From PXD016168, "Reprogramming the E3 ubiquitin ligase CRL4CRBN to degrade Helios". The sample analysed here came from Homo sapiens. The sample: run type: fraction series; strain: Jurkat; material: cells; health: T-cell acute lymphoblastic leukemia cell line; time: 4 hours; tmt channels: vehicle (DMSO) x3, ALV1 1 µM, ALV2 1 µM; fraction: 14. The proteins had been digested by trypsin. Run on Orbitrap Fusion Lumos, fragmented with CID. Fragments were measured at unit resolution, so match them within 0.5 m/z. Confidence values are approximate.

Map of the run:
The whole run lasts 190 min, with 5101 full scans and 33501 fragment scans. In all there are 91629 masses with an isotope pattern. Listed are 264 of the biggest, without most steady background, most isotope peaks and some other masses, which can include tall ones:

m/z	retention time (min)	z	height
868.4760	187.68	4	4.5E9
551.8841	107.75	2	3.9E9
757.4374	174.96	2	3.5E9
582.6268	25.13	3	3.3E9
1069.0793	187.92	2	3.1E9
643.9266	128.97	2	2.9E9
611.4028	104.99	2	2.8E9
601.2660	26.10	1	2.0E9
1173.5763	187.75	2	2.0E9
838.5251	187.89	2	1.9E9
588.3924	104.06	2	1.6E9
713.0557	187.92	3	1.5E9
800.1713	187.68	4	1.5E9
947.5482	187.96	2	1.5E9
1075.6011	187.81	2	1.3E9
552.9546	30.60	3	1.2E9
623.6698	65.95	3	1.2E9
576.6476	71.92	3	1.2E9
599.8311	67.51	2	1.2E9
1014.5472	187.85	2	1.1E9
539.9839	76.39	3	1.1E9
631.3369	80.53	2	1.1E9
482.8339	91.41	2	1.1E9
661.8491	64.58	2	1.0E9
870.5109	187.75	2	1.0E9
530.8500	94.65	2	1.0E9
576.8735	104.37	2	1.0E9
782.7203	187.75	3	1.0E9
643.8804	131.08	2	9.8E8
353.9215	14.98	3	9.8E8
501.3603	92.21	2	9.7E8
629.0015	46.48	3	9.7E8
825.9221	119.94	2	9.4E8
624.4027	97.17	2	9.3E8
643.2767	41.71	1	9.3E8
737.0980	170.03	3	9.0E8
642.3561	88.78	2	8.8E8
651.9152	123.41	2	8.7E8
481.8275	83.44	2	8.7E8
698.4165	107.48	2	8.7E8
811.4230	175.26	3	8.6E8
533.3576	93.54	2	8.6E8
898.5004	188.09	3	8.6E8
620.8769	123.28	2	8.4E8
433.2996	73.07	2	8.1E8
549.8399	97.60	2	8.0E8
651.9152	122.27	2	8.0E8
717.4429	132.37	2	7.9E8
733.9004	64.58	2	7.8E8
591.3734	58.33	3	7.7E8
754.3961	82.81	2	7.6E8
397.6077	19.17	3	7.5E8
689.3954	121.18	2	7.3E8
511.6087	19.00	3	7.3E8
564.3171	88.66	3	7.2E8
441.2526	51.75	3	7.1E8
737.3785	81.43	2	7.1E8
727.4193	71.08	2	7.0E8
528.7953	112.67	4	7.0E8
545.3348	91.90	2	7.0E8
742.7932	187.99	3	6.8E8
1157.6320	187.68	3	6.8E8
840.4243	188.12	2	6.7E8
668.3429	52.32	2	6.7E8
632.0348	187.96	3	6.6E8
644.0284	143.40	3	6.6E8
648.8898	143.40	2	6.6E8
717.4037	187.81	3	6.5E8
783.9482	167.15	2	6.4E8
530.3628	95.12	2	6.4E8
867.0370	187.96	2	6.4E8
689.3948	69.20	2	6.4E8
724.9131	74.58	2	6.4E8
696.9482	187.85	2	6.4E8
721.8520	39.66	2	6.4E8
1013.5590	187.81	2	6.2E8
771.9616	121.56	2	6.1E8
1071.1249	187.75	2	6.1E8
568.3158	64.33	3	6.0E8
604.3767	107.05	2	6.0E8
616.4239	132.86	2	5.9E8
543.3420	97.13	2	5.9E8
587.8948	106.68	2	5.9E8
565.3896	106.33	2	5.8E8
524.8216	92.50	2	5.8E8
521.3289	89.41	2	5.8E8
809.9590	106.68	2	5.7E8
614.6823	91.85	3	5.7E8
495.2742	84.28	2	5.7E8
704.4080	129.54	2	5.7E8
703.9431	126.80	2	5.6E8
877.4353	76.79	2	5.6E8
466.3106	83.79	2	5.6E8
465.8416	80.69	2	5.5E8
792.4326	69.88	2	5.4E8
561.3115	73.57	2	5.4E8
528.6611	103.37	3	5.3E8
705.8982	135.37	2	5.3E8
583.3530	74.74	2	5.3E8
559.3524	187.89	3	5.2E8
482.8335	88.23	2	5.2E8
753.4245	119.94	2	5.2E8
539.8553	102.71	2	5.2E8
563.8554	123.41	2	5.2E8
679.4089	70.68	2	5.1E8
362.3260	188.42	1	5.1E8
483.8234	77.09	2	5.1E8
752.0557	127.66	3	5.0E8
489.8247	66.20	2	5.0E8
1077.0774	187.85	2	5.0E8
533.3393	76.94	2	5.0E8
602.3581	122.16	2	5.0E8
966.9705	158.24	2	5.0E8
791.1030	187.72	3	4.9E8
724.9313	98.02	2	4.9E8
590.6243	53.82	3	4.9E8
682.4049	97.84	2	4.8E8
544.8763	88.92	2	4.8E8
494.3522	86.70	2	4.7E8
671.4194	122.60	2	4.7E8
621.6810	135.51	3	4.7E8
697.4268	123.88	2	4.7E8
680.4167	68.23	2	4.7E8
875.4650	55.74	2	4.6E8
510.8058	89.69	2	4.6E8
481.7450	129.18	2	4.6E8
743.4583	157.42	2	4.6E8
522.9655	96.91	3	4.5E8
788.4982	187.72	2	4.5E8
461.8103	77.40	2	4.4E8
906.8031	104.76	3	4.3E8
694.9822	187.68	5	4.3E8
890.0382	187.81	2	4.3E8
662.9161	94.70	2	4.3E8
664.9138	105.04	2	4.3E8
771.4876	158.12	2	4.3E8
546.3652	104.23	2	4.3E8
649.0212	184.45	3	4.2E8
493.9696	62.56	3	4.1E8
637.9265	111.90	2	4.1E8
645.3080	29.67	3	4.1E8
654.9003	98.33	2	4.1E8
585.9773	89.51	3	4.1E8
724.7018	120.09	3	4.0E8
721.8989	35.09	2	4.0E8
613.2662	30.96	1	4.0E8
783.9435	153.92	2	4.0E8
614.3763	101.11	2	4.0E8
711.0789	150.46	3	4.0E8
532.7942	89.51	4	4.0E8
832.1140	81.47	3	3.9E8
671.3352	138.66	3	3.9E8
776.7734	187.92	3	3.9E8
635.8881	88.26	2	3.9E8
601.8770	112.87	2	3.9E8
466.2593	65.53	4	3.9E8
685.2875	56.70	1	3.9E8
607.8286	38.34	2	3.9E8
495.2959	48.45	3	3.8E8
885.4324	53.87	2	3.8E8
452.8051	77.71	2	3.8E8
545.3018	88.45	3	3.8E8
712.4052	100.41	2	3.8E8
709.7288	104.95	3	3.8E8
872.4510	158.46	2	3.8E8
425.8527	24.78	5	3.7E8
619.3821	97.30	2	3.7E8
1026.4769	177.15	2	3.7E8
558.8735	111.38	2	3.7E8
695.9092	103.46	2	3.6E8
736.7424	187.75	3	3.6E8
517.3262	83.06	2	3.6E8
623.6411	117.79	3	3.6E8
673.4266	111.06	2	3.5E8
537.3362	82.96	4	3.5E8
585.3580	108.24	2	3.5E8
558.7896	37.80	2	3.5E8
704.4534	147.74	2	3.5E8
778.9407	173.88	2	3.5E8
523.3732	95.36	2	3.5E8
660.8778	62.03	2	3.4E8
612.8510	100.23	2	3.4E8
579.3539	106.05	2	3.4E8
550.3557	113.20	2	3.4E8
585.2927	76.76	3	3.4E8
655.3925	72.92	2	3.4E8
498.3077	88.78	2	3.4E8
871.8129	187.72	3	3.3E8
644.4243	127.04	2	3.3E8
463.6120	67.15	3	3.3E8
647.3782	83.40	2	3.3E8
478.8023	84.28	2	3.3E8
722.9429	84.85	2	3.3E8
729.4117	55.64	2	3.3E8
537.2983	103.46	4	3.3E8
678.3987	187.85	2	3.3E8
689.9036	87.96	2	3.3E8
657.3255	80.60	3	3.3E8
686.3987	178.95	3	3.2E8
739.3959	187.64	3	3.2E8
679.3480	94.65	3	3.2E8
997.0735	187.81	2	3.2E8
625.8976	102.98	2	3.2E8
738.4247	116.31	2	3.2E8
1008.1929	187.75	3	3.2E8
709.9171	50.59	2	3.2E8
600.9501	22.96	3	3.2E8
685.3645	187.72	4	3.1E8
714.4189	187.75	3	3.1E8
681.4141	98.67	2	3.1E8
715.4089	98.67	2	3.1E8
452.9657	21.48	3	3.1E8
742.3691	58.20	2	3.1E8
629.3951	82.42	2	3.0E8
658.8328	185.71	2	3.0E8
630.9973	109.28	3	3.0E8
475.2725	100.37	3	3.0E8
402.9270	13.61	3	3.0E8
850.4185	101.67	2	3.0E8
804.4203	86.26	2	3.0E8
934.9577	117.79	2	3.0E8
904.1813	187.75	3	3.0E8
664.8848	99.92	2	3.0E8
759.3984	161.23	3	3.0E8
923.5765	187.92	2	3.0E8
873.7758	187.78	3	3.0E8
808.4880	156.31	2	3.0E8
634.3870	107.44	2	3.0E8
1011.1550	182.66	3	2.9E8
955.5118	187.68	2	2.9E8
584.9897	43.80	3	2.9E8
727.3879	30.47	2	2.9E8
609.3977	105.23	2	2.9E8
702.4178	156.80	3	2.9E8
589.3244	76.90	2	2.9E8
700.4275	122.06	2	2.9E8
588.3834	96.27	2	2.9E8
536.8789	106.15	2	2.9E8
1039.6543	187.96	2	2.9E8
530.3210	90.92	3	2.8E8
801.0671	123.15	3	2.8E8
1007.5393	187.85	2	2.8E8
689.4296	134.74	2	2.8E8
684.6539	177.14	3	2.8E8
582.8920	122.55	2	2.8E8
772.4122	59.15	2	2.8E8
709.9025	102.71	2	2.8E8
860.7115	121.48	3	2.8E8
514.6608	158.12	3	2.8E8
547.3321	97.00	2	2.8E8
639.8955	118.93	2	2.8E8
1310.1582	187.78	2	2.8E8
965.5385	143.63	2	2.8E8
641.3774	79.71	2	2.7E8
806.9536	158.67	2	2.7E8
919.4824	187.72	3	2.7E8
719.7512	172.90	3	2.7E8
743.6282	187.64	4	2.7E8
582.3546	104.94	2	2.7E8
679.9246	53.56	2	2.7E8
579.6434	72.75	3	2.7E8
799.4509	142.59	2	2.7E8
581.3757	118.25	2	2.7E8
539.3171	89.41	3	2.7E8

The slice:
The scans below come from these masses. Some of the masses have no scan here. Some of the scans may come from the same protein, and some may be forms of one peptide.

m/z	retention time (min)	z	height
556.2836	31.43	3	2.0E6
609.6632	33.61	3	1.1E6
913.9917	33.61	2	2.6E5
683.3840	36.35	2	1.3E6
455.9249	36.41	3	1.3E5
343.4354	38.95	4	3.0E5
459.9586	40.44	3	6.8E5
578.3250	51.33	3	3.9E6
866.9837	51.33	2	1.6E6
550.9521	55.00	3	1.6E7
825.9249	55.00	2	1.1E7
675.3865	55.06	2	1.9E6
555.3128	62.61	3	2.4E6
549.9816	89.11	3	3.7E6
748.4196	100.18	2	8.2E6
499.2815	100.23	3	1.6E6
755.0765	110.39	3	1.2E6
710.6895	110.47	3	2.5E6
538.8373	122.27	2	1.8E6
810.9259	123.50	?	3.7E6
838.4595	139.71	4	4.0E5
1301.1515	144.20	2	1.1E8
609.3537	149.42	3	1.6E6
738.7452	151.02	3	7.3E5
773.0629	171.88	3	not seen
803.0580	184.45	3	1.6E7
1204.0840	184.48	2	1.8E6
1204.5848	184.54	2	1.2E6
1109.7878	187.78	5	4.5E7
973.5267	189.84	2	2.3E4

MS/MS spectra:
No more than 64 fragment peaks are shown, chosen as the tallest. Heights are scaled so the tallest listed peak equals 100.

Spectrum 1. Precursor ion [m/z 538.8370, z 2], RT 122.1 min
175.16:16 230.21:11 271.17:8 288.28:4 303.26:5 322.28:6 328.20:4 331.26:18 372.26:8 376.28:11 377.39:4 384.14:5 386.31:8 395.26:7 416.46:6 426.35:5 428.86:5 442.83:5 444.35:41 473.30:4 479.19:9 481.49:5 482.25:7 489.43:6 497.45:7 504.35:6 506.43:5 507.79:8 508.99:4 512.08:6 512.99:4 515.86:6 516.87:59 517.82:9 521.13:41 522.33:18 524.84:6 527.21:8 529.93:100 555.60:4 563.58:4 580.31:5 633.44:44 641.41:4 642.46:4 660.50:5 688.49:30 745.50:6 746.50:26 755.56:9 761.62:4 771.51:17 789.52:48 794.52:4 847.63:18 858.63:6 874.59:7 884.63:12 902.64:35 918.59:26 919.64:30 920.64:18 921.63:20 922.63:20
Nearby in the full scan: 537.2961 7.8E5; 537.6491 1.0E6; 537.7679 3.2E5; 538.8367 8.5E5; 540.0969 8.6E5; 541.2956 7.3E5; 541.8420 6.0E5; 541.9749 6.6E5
What each peak is: 175.16 is y1 | 288.28 is y2 | 633.44 is y5 | 746.50 is y6 | 331.26 is b1 | 444.35 is b2 | 688.49 is b4 | 789.52 is b5 | 902.64 is b6 | 271.17 is y2-NH3 | 372.26 is y3-NH3 | 426.35 is b2-H2O | 771.51 is b5-H2O | 884.63 is b6-H2O | 303.26 is a1 | 416.46 is a2 | 660.50 is a4 | 874.59 is a6 | 529.93 is prec-H2O²⁺
Peptide: (tmt)-TLPFTLR
Certainty: 95%

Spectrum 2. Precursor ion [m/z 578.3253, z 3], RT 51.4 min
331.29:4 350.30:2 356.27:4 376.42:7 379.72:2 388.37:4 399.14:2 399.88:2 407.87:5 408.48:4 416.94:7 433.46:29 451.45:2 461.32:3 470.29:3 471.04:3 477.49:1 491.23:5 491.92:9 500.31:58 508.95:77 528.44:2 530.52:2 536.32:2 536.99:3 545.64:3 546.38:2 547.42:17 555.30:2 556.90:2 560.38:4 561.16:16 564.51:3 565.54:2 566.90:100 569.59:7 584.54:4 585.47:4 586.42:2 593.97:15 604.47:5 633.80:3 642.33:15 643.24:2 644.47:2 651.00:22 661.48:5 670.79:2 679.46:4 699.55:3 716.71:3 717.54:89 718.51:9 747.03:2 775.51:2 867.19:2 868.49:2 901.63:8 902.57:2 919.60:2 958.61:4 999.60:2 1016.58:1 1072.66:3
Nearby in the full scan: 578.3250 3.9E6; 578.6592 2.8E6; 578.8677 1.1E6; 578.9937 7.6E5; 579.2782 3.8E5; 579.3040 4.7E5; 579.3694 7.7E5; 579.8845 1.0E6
What each peak is: 376.42 is y1 | 433.46 is y2 | 547.42 is y3 | 661.48 is y4 | 331.29 is y4²⁺ | 416.94 is y6²⁺ | 919.60 is y7 | 1016.58 is y8 | 508.95 is y8²⁺ | 604.47 is b4 | 717.54 is b5 | 901.63 is b7 | 958.61 is b8 | 1072.66 is b9 | 536.99 is b9²⁺ | 593.97 is b10²⁺ | 651.00 is b11²⁺ | 679.46 is b12²⁺ | 999.60 is y8-NH3 | 699.55 is b5-H2O | 642.33 is b11-H2O²⁺ or b11-NH3²⁺ | 718.51 is b5 13C | 902.57 is b7 13C
Peptide: (tmt)-ISSSLPSGNNNGK(tmt)
Certainty: 99%

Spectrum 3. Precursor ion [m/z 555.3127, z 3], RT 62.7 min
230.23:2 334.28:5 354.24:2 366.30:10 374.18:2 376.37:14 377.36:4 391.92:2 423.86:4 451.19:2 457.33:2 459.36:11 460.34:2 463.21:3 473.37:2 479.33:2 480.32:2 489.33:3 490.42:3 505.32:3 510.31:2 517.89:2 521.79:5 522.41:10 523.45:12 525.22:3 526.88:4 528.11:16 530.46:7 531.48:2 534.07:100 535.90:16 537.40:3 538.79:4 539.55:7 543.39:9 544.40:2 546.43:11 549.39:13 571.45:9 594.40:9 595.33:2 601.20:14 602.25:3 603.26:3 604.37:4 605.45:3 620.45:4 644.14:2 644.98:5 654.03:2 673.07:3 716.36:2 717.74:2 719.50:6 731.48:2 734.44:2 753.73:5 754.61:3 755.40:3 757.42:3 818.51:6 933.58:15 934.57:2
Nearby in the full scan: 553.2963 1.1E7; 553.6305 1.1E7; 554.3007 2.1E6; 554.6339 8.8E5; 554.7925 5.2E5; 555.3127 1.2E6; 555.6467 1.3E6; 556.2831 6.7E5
What each peak is: 376.37 is y1 | 523.45 is y2 | 594.40 is y3 | 731.48 is y4 | 366.30 is y4²⁺ | 423.86 is y5²⁺ | 604.37 is y8²⁺ | 457.33 is b2 | 620.45 is b3 | 719.50 is b4 | 818.51 is b5 | 933.58 is b6 | 535.90 is b7²⁺ | 571.45 is b8²⁺ | 644.98 is b9²⁺ | 505.32 is y2-H2O | 549.39 is prec-H2O³⁺ | 377.36 is y1 13C | 595.33 is y3 13C | 934.57 is b6 13C
Peptide: (tmt)-VQYVVDHAM(ox)K(tmt)
Certainty: 99%

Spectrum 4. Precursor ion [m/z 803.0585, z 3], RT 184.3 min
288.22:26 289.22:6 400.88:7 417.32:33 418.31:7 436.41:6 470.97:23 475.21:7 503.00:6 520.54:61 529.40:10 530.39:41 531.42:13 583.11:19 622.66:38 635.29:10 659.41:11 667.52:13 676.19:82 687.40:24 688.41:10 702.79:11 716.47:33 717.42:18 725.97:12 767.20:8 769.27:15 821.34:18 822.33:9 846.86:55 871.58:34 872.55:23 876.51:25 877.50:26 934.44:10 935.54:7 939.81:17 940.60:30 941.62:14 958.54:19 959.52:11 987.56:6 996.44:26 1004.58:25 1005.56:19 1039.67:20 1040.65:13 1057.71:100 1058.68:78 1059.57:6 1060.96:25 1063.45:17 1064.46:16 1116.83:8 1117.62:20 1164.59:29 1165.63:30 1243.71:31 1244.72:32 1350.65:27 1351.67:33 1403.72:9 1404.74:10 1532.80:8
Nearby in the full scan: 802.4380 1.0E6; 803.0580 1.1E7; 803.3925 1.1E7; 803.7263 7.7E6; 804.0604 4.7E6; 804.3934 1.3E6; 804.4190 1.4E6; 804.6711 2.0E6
What each peak is: 288.22 is y2 | 417.32 is y3 | 530.39 is y4 | 659.41 is y5 | 716.47 is y6 | 876.51 is y7 | 1004.58 is y8 | 503.00 is y8²⁺ | 1164.59 is y9 | 583.11 is y9²⁺ | 1350.65 is y10 | 676.19 is y10²⁺ | 769.27 is y12²⁺ | 687.40 is b4 | 400.88 is b5²⁺ | 871.58 is b6 | 436.41 is b6²⁺ | 958.54 is b7 | 1057.71 is b8 | 529.40 is b8²⁺ | 1243.71 is b9 | 622.66 is b9²⁺ | 1403.72 is b10 | 702.79 is b10²⁺ | 846.86 is b12²⁺ | 939.81 is b14²⁺ | 996.44 is b15²⁺ | 1060.96 is b16²⁺ | 940.60 is b7-H2O | 1039.67 is b8-H2O | 418.31 is y3 13C | 531.42 is y4 13C | 688.41 is b4 13C | 717.42 is y6 13C | 872.55 is b6 13C | 941.62 is b7-H2O 13C | 959.52 is b7 13C | 1005.56 is y8 13C | 1058.68 is b8 13C
Peptide: (tmt)-QVDDLASVWC(cam)QC(cam)GELELR
Certainty: 99%

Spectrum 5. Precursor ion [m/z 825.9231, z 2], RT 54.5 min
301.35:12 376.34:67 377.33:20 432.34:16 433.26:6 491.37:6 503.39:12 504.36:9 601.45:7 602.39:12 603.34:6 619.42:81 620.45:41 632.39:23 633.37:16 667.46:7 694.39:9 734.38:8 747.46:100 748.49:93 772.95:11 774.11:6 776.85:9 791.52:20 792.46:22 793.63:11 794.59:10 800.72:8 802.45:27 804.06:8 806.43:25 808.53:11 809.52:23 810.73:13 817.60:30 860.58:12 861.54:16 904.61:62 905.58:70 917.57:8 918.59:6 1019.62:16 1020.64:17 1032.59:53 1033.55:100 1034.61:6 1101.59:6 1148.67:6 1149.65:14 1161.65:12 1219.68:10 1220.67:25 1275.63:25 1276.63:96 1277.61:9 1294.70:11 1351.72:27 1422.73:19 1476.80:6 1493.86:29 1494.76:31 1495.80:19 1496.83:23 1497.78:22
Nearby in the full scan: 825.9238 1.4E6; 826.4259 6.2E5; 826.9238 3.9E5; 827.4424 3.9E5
What each peak is: 376.34 is y1 | 491.37 is y2 | 619.42 is y3 | 734.38 is y4 | 791.52 is y5 | 904.61 is y6 | 1019.62 is y7 | 1148.67 is y8 | 1219.68 is y9 | 301.35 is b1 | 432.34 is b2 | 503.39 is b3 | 632.39 is b4 | 747.46 is b5 | 860.58 is b6 | 917.57 is b7 | 1032.59 is b8 | 1275.63 is b10 | 601.45 is y3-H2O | 602.39 is y3-NH3 | 377.33 is y1 13C | 603.34 is y3-NH3 13C | 620.45 is y3 13C
Peptide: (tmt)-AMAEDLGDQDK(tmt)
Certainty: 99%

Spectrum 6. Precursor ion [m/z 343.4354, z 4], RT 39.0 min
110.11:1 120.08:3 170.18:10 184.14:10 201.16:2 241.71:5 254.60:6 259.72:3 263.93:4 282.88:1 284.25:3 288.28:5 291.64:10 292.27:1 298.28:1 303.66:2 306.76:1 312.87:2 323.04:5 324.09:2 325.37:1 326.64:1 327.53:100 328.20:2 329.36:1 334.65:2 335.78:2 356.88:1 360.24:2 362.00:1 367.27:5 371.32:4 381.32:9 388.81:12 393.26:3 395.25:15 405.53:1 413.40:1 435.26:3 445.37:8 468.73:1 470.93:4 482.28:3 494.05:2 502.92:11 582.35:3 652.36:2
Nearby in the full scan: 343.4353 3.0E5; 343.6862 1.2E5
What each peak is: 288.28 is y2 | 435.26 is y3 | 582.35 is y4 | 291.64 is y4²⁺ | 360.24 is y5²⁺ | 388.81 is y6²⁺ | 445.37 is y7²⁺ | 502.92 is y8²⁺ | 367.27 is b1 | 184.14 is b1²⁺ | 482.28 is b2 | 241.71 is b2²⁺ | 395.25 is b5²⁺ | 120.08 is imm. F
Peptide: (tmt)-HDLGHFM(ox)LR
Certainty: 99%

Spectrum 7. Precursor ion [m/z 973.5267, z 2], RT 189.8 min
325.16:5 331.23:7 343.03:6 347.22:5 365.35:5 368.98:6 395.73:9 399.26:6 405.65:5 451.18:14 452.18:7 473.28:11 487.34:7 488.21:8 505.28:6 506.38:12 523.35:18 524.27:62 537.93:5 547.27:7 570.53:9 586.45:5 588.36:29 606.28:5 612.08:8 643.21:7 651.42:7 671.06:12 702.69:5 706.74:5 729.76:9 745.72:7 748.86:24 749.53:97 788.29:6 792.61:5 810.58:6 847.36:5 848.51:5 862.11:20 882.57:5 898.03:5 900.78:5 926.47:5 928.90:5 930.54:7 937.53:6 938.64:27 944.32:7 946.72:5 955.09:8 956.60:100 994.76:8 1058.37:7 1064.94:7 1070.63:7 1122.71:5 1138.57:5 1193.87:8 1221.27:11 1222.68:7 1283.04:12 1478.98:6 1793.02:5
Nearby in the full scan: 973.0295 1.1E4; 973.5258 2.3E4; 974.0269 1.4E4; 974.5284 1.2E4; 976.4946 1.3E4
What each peak is: no assignments
Peptide: not identified

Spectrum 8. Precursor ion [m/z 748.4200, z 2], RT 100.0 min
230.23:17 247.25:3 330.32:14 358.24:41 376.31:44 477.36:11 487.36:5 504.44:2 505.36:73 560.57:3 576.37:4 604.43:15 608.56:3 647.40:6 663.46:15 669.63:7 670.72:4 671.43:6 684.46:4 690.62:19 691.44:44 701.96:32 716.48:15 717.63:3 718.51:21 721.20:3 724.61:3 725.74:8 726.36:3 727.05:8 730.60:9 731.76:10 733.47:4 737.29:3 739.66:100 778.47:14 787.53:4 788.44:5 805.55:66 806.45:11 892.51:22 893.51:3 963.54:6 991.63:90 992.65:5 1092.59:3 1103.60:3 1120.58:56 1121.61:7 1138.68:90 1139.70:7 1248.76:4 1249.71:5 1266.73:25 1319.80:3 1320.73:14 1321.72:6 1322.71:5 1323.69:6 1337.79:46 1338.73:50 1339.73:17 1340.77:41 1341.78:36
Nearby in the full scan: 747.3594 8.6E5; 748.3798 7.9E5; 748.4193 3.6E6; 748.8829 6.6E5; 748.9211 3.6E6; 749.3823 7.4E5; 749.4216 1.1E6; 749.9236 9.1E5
What each peak is: 376.31 is y1 | 604.43 is y3 | 718.51 is y4 | 805.55 is y5 | 991.63 is y6 | 1138.68 is y7 | 358.24 is b1 | 691.44 is b3 | 778.47 is b4 | 892.51 is b5 | 1120.58 is b7 | 787.53 is y5-H2O | 788.44 is y5-NH3 | 1103.60 is b7-NH3 | 330.32 is a1 | 477.36 is a2 | 663.46 is a3 | 963.54 is a6 | 1092.59 is a7 | 505.36 is y2 or b2 | 739.66 is prec-H2O²⁺ | 806.45 is y5 13C | 893.51 is b5 13C | 992.65 is y6 13C | 1139.70 is y7 13C
Peptide: (tmt)-QFWSNVEK(tmt)
Certainty: 99%

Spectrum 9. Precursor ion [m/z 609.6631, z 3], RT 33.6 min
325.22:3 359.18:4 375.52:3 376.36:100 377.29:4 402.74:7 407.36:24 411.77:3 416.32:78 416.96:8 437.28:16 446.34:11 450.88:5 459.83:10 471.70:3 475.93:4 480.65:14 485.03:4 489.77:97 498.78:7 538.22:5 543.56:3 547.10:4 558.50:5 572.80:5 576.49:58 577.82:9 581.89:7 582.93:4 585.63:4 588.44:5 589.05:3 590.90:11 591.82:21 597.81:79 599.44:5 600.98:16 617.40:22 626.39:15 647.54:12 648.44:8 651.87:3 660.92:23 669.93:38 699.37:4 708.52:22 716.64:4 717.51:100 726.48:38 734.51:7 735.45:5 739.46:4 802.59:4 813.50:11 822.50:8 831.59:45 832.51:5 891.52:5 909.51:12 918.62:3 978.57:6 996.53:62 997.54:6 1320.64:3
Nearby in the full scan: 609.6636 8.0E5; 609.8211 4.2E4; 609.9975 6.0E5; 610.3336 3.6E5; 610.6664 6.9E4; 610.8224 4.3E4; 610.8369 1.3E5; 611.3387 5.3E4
What each peak is: 376.36 is y1 | 576.49 is y3 | 647.54 is y4 | 734.51 is y5 | 831.59 is y6 | 416.32 is y6²⁺ | 918.62 is y7 | 459.83 is y7²⁺ | 822.50 is b6 | 909.51 is b7 | 996.53 is b8 | 498.78 is b8²⁺ | 626.39 is b11²⁺ | 669.93 is b12²⁺ | 726.48 is b13²⁺ | 558.50 is y3-H2O | 813.50 is y6-H2O | 450.88 is y7-H2O²⁺ | 891.52 is b7-H2O | 446.34 is b7-H2O²⁺ | 978.57 is b8-H2O | 489.77 is b8-H2O²⁺ | 617.40 is b11-H2O²⁺ | 660.92 is b12-H2O²⁺ | 377.29 is y1 13C | 832.51 is y6 13C | 997.54 is b8 13C
Peptide: (tmt)-TTSESSSSPSASLK(tmt)
Certainty: 99%

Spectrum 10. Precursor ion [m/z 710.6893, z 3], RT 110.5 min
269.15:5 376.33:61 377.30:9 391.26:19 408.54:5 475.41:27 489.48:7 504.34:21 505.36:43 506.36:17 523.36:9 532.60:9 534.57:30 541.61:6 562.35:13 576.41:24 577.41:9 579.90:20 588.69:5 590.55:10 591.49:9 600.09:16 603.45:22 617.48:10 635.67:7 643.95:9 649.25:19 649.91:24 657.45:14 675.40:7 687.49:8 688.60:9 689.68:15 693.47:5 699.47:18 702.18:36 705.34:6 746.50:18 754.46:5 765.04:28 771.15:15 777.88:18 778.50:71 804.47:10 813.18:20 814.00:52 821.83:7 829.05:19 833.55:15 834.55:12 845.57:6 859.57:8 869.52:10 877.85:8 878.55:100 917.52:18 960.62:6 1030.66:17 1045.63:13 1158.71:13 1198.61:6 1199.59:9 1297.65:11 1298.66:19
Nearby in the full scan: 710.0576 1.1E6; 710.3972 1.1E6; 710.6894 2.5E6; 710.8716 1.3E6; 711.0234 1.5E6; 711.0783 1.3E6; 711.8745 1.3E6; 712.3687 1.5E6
What each peak is: no assignments
Peptide: no reliable match

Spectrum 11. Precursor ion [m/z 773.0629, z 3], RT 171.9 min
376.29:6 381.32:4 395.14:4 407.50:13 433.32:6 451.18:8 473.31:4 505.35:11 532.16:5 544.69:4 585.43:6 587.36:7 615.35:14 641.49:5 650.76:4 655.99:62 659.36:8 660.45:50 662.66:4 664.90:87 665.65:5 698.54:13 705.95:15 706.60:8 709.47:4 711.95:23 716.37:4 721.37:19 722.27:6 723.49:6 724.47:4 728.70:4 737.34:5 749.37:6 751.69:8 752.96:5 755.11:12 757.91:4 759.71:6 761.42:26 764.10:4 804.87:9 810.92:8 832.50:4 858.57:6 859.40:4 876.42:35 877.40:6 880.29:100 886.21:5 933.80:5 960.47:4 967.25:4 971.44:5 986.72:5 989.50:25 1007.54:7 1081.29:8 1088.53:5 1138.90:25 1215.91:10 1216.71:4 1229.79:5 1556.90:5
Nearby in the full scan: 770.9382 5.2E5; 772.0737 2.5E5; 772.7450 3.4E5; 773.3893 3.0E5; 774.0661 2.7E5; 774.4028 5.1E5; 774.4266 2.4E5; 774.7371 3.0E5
What each peak is: 761.42 is y6 | 381.32 is y6²⁺ | 876.42 is y7 | 989.50 is y8 | 1088.53 is y9 | 585.43 is b3 | 698.54 is b4 | 858.57 is b5 | 986.72 is b6 | 1229.79 is b8 | 615.35 is b8²⁺ | 664.90 is b9²⁺ | 1556.90 is b11 | 655.99 is b9-H2O²⁺ | 721.37 is b10²⁺ or y12-H2O²⁺ | 877.40 is y7 13C
Peptide: (tmt)-IELLC(cam)QDQVLDPNM(ox)DLR
Certainty: 99%

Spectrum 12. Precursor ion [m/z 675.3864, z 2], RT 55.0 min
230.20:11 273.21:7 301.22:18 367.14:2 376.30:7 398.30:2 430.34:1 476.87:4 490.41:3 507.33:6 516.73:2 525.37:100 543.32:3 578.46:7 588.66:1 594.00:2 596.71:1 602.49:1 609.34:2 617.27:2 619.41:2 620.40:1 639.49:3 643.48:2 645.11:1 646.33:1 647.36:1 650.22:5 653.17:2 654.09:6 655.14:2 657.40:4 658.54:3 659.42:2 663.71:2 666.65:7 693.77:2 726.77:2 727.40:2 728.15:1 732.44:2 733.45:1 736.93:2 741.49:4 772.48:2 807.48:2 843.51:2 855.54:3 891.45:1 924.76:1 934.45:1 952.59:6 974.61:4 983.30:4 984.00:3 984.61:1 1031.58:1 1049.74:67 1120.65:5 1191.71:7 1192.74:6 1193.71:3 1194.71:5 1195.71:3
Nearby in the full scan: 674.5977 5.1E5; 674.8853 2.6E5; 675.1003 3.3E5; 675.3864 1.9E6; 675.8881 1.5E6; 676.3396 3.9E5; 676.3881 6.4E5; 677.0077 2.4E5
What each peak is: 376.30 is y1 | 507.33 is y2 | 578.46 is y3 | 741.49 is y4 | 855.54 is y5 | 952.59 is y6 | 476.87 is y6²⁺ | 1049.74 is y7 | 525.37 is y7²⁺ | 301.22 is b1 | 609.34 is b4 | 772.48 is b5 | 843.51 is b6 | 974.61 is b7 | 490.41 is y2-NH3 | 273.21 is a1
Peptide: (tmt)-APPNYAMK(tmt)
Certainty: 99%

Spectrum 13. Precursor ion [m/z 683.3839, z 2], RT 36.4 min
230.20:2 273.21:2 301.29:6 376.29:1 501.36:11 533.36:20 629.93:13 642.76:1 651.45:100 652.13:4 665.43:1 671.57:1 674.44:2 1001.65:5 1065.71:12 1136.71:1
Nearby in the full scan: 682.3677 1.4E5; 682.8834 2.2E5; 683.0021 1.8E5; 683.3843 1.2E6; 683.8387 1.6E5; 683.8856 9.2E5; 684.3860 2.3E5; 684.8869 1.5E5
Against scan 12, this peptide measures about 16.00 Da heavier. Shared peaks include that scan's b1 and y1. Shifted by that mass, divided by the ion's charge: that scan's y7 to 1065.71, y7²⁺ to 533.36.
What each peak is: 376.29 is y1 | 1065.71 is y7 | 533.36 is y7²⁺ | 301.29 is b1 | 273.21 is a1 | 674.44 is prec-H2O²⁺
Peptide: (tmt)-APPNYAM(ox)K(tmt)
Certainty: 90%

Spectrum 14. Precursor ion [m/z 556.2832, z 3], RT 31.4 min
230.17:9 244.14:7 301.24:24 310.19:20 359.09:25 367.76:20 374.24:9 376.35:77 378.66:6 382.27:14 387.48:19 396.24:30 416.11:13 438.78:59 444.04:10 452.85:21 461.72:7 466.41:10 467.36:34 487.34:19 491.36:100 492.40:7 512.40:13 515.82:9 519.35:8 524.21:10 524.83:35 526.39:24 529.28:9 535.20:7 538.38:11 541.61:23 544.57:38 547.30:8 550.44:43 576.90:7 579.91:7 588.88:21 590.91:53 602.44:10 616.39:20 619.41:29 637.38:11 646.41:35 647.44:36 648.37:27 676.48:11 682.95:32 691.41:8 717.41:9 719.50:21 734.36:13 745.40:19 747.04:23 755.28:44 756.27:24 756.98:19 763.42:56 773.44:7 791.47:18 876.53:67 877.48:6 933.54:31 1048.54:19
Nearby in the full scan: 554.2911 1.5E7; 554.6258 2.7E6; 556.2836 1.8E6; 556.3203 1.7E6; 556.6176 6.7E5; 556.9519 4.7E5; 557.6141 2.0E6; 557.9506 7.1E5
Against scan 5, this peptide measures about 16.00 Da heavier. The peaks in common include that scan's b1, y1, y2, y3, y4 and y5. Shifted by that mass: that scan's b3 to 519.35, b5 to 763.42, b6 to 876.53, b7 to 933.54, b8 to 1048.54.
What each peak is: 376.35 is y1 | 491.36 is y2 | 619.41 is y3 | 734.36 is y4 | 367.76 is y4²⁺ | 791.47 is y5 | 396.24 is y5²⁺ | 452.85 is y6²⁺ | 301.24 is b1 | 519.35 is b3 | 763.42 is b5 | 382.27 is b5²⁺ | 876.53 is b6 | 438.78 is b6²⁺ | 933.54 is b7 | 467.36 is b7²⁺ | 1048.54 is b8 | 524.83 is b8²⁺ | 588.88 is b9²⁺ | 646.41 is b10²⁺ | 602.44 is y3-NH3 | 717.41 is y4-NH3 | 773.44 is y5-H2O | 745.40 is b5-H2O | 515.82 is b8-H2O²⁺ | 579.91 is b9-H2O²⁺ | 637.38 is b10-H2O²⁺ | 550.44 is prec-H2O³⁺ | 492.40 is y2 13C | 877.48 is b6 13C
Peptide: (tmt)-AM(ox)AEDLGDQDK(tmt)
Certainty: 99%

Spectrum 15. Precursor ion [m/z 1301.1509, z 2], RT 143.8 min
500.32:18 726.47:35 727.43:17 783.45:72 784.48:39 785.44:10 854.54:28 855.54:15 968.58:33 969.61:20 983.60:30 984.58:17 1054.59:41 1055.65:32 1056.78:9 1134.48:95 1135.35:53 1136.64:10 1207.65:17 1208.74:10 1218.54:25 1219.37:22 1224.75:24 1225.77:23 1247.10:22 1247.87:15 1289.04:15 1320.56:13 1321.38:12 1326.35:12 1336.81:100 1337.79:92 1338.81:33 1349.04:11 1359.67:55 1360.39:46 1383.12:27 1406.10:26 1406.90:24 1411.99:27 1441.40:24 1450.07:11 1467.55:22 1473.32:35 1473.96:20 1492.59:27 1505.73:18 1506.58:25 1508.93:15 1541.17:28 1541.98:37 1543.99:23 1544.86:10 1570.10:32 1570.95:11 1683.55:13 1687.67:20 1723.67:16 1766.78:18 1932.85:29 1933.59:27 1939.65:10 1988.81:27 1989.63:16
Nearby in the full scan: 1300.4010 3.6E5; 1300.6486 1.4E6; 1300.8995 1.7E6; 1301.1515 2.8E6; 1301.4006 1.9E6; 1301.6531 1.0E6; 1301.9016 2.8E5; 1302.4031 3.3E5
What each peak is: no assignments
Peptide: no reliable match

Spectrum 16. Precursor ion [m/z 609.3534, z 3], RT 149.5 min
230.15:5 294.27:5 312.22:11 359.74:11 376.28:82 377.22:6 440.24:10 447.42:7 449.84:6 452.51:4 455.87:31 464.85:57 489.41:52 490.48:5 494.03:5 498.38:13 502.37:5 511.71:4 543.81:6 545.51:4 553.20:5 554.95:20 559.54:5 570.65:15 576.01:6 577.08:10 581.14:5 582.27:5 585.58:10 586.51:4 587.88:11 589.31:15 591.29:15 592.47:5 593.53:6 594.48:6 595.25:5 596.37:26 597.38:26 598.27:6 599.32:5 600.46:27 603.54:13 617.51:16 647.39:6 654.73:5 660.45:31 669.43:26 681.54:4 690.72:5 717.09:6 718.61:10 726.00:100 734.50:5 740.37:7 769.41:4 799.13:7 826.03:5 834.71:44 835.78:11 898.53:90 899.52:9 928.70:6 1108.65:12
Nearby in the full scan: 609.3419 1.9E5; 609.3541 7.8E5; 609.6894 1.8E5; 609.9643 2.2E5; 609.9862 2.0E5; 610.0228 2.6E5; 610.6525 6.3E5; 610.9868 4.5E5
What each peak is: 376.28 is y1 | 489.41 is y2 | 617.51 is y3 | 718.61 is y4 | 359.74 is y4²⁺ | 928.70 is y6 | 464.85 is y6²⁺ | 769.41 is b4 | 898.53 is b5 | 449.84 is b5²⁺ | 498.38 is b6²⁺ | 1108.65 is b7 | 554.95 is b7²⁺ | 669.43 is b9²⁺ | 726.00 is b10²⁺ | 600.46 is y3-NH3 | 455.87 is y6-H2O²⁺ | 589.31 is b3-NH3 | 596.37 is b8-H2O²⁺ | 660.45 is b9-H2O²⁺ | 717.09 is b10-H2O²⁺ | 603.54 is prec-H2O³⁺ | 377.22 is y1 13C | 490.48 is y2 13C | 899.52 is b5 13C
Peptide: (tmt)-VYNYEPLTQLK(tmt)
Certainty: 99%

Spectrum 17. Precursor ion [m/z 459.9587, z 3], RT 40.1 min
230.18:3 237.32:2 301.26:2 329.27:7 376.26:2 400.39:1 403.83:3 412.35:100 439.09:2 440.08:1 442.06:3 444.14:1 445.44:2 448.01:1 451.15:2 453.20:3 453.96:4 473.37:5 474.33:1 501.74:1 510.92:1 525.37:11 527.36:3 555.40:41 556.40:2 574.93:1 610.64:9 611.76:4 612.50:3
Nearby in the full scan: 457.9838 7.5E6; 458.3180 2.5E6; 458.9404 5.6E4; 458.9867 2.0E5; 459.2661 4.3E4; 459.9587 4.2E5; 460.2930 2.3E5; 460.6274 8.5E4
What each peak is: 473.37 is y2 | 412.35 is y5²⁺ | 525.37 is y7²⁺ | 329.27 is b1 | 555.40 is b3 | 453.20 is b6²⁺ | 612.50 is y3-NH3 | 527.36 is a3 | 474.33 is y2 13C | 556.40 is b3 13C
Peptide: (tmt)-VPEPPRPK(tmt)
Certainty: 99%

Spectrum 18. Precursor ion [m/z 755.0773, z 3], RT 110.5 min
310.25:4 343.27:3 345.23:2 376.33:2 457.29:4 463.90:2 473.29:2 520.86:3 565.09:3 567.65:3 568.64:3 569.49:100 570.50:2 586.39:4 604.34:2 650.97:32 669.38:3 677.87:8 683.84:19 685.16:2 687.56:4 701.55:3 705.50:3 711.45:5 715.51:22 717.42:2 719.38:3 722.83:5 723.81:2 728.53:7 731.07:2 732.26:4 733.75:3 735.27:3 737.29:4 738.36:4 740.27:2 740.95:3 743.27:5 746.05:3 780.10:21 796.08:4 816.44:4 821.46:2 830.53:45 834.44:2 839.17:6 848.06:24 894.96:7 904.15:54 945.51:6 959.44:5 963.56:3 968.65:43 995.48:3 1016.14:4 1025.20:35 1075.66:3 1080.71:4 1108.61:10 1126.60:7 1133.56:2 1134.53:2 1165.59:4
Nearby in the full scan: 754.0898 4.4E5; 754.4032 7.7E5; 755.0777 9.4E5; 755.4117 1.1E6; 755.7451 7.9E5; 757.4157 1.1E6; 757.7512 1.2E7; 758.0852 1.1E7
What each peak is: 650.97 is y9²⁺ | 715.51 is y10²⁺ | 780.10 is y11²⁺ | 830.53 is y12²⁺ | 904.15 is y13²⁺ | 968.65 is y14²⁺ | 1025.20 is y15²⁺ | 683.84 is y15³⁺ | 1075.66 is y16²⁺ | 457.29 is b4 | 604.34 is b5 | 705.50 is b6 | 834.44 is b7 | 963.56 is b8 | 1126.60 is b9 | 848.06 is b12²⁺ | 310.25 is b3-H2O | 586.39 is b5-H2O | 816.44 is b7-H2O | 1108.61 is b9-H2O | 569.49 is y5 or y8²⁺
Peptide: LTIEFTEEYPNK(tmt)PPTVR
Certainty: 99%

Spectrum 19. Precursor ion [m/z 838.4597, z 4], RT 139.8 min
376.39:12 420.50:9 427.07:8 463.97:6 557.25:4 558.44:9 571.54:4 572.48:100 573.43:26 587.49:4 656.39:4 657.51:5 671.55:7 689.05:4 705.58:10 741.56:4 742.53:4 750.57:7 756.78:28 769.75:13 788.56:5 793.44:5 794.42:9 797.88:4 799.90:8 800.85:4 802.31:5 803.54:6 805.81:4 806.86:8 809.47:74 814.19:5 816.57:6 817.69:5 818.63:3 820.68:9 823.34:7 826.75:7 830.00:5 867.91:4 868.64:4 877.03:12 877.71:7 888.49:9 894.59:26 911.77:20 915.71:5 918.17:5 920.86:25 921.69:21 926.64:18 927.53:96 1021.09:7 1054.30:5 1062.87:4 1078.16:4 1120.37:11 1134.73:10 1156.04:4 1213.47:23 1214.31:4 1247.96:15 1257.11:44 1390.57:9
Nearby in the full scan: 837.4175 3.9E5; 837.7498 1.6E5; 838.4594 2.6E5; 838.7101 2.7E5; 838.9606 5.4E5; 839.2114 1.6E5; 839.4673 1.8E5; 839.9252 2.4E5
What each peak is: 376.39 is y1 | 572.48 is y3 | 671.55 is y4 | 742.53 is y5 | 420.50 is y6²⁺ | 926.64 is y7 | 463.97 is y7²⁺ | 756.78 is y12²⁺ | 799.90 is y13²⁺ | 1021.09 is y17²⁺ | 587.49 is b1 | 427.07 is b4²⁺ | 705.58 is b9²⁺ | 769.75 is b10²⁺ | 877.03 is b12²⁺ | 920.86 is b13²⁺ | 1120.37 is b17²⁺ | 1213.47 is b18²⁺ | 1257.11 is b19²⁺ | 1390.57 is b22²⁺ | 558.44 is b7-H3PO4²⁺ | 911.77 is b13-H2O²⁺ | 1247.96 is b19-H2O²⁺ | 573.43 is y3 13C
Peptide: (tmt)-K(tmt)PPAPPS(ph)PVQSQSPSTNWSPAVPVK(tmt)
Certainty: 90%

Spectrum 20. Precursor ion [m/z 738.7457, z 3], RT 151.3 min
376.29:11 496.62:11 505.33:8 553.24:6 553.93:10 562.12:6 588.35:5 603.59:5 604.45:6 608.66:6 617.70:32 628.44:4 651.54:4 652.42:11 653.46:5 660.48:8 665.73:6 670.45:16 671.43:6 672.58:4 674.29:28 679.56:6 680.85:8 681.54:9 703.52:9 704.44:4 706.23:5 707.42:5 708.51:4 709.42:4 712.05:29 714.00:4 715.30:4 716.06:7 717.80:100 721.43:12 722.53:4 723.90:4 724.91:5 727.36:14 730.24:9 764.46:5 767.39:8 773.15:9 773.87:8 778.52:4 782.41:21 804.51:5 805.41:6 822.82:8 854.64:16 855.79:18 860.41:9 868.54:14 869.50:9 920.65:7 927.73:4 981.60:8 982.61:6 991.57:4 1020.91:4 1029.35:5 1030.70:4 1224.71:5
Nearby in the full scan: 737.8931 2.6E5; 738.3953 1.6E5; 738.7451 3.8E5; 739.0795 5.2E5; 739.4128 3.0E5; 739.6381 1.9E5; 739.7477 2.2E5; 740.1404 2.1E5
What each peak is: 376.29 is y1 | 505.33 is y2 | 652.42 is y3 | 767.39 is y4 | 868.54 is y5 | 981.60 is y6 | 680.85 is y9²⁺ | 670.45 is b4 | 854.64 is b6 | 991.57 is b7 | 496.62 is b7²⁺ | 617.70 is b9²⁺ | 674.29 is b10²⁺ | 782.41 is b12²⁺ | 855.79 is b13²⁺ | 773.15 is y11²⁺ or b12-H2O²⁺ | 653.46 is y3 13C | 671.43 is b4 13C | 869.50 is y5 13C | 982.61 is y6 13C
Peptide: (tmt)-LLVDAIHNQLTDM(ox)EK(tmt)
Certainty: 99%

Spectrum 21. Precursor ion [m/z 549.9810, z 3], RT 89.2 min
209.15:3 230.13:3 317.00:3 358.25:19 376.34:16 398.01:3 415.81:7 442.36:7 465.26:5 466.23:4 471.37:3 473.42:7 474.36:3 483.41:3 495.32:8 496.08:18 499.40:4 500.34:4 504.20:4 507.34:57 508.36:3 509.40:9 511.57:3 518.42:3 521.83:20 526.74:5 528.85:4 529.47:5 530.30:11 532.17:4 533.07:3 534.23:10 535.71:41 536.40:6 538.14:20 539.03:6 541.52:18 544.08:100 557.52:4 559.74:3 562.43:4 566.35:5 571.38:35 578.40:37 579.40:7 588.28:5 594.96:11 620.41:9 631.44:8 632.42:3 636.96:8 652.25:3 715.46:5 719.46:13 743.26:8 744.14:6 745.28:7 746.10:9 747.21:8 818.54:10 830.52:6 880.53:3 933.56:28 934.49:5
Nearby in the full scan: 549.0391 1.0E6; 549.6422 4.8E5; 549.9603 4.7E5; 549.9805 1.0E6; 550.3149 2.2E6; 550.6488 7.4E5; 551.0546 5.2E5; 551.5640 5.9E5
Compared with scan 3, this peptide measures about 16.00 Da lighter. Recurring here: that scan's b3, b4, b5, b6, b7²⁺, b8²⁺ and y1. Moved by the same mass, divided by the ion's charge: scan 3's b9²⁺ to 636.96, y2 to 507.34, y3 to 578.40, y4 to 715.46, y5²⁺ to 415.81.
What each peak is: 376.34 is y1 | 507.34 is y2 | 578.40 is y3 | 715.46 is y4 | 830.52 is y5 | 415.81 is y5²⁺ | 465.26 is y6²⁺ | 620.41 is b3 | 719.46 is b4 | 818.54 is b5 | 933.56 is b6 | 535.71 is b7²⁺ | 571.38 is b8²⁺ | 636.96 is b9²⁺ | 358.25 is y4²⁺ or y1-H2O | 544.08 is prec-H2O³⁺ | 508.36 is y2 13C | 579.40 is y3 13C | 934.49 is b6 13C
Peptide: (tmt)-VQYVVDHAMK(tmt)
Certainty: 99%

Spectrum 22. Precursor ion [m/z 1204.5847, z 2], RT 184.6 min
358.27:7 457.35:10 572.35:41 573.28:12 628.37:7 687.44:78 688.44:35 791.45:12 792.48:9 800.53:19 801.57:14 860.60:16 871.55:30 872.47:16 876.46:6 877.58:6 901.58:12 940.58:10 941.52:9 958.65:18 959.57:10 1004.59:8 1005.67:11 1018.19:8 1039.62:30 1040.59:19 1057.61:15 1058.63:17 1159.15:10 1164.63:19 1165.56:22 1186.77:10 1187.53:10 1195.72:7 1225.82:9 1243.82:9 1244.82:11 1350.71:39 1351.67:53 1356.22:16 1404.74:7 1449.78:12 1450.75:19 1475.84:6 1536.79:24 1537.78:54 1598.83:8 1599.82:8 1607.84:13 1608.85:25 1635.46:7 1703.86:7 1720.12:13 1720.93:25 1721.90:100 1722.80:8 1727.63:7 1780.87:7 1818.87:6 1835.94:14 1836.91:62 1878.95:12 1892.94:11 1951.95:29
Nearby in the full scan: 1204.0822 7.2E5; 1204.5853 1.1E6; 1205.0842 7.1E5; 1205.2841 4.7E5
What each peak is: 876.46 is y7 | 1004.59 is y8 | 1164.63 is y9 | 1350.71 is y10 | 1449.78 is y11 | 1536.79 is y12 | 1607.84 is y13 | 1720.93 is y14 | 1835.94 is y15 | 358.27 is b1 | 457.35 is b2 | 572.35 is b3 | 687.44 is b4 | 800.53 is b5 | 871.55 is b6 | 958.65 is b7 | 1057.61 is b8 | 1243.82 is b9 | 1703.86 is y14-NH3 | 1818.87 is y15-NH3 | 940.58 is b7-H2O | 1039.62 is b8-H2O | 1225.82 is b9-H2O | 573.28 is b3 13C | 688.44 is b4 13C | 872.47 is b6 13C | 959.57 is b7 13C
Peptide: (tmt)-QVDDLASVWC(cam)QC(cam)GELELR picked at isotope +1
Certainty: 99%

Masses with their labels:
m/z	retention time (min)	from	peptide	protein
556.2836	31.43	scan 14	(tmt)-AM(ox)AEDLGDQDK(tmt)	RTF1
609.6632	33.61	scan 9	(tmt)-TTSESSSSPSASLK(tmt)	INTS12
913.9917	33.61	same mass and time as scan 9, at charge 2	(tmt)-TTSESSSSPSASLK(tmt)	INTS12
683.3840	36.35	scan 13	(tmt)-APPNYAM(ox)K(tmt)	RTF1
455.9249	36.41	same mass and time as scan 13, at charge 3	(tmt)-APPNYAM(ox)K(tmt)	RTF1
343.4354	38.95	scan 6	(tmt)-HDLGHFM(ox)LR	BLVRB
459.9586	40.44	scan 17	(tmt)-VPEPPRPK(tmt)	SRCAP
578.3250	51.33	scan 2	(tmt)-ISSSLPSGNNNGK(tmt)	INTS12
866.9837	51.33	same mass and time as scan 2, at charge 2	(tmt)-ISSSLPSGNNNGK(tmt)	INTS12
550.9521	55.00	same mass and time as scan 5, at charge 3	(tmt)-AMAEDLGDQDK(tmt)	RTF1
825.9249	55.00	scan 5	(tmt)-AMAEDLGDQDK(tmt)	RTF1
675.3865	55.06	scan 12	(tmt)-APPNYAMK(tmt)	RTF1
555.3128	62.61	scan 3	(tmt)-VQYVVDHAM(ox)K(tmt)	ANAPC1
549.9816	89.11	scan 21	(tmt)-VQYVVDHAMK(tmt)	ANAPC1
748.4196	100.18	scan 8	(tmt)-QFWSNVEK(tmt)	SRCAP
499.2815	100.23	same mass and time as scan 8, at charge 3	(tmt)-QFWSNVEK(tmt)	SRCAP
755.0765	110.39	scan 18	LTIEFTEEYPNK(tmt)PPTVR	UBE2A
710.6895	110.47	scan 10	no label	-
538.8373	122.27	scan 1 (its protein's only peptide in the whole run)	(tmt)-TLPFTLR	STON2 (rests on one peptide)
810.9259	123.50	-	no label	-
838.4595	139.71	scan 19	(tmt)-K(tmt)PPAPPS(ph)PVQSQSPSTNWSPAVPVK(tmt)	SRRM1
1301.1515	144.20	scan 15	no label	-
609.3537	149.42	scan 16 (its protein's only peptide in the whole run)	(tmt)-VYNYEPLTQLK(tmt)	MCM8 (rests on one peptide)
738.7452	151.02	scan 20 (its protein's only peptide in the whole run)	(tmt)-LLVDAIHNQLTDM(ox)EK(tmt)	UFSP2 (rests on one peptide)
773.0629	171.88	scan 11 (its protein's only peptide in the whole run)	(tmt)-IELLC(cam)QDQVLDPNM(ox)DLR	WDR48 (rests on one peptide)
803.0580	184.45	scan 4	(tmt)-QVDDLASVWC(cam)QC(cam)GELELR	XAB2
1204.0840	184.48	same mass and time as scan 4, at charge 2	(tmt)-QVDDLASVWC(cam)QC(cam)GELELR	XAB2
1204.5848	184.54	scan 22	(tmt)-QVDDLASVWC(cam)QC(cam)GELELR picked at isotope +1	XAB2
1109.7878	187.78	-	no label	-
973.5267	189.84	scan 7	no label	-

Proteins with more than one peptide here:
- Scans 2 and 9: 2 peptides of Integrator complex subunit 12 (INTS12, Q96CB8). These scans cover residues 73-85 and 420-433 of its 462 residues.
- Scans 5, 12, 13 and 14: 2 peptides of RNA polymerase-associated protein RTF1 homolog (RTF1, Q92541). These scans cover residues 505-512 and 521-531 of its 710 residues.
- Scans 8 and 17: 2 peptides of Helicase SRCAP (SRCAP, Q6ZRS2). These scans cover residues 127-134 and 204-211 of its 3230 residues.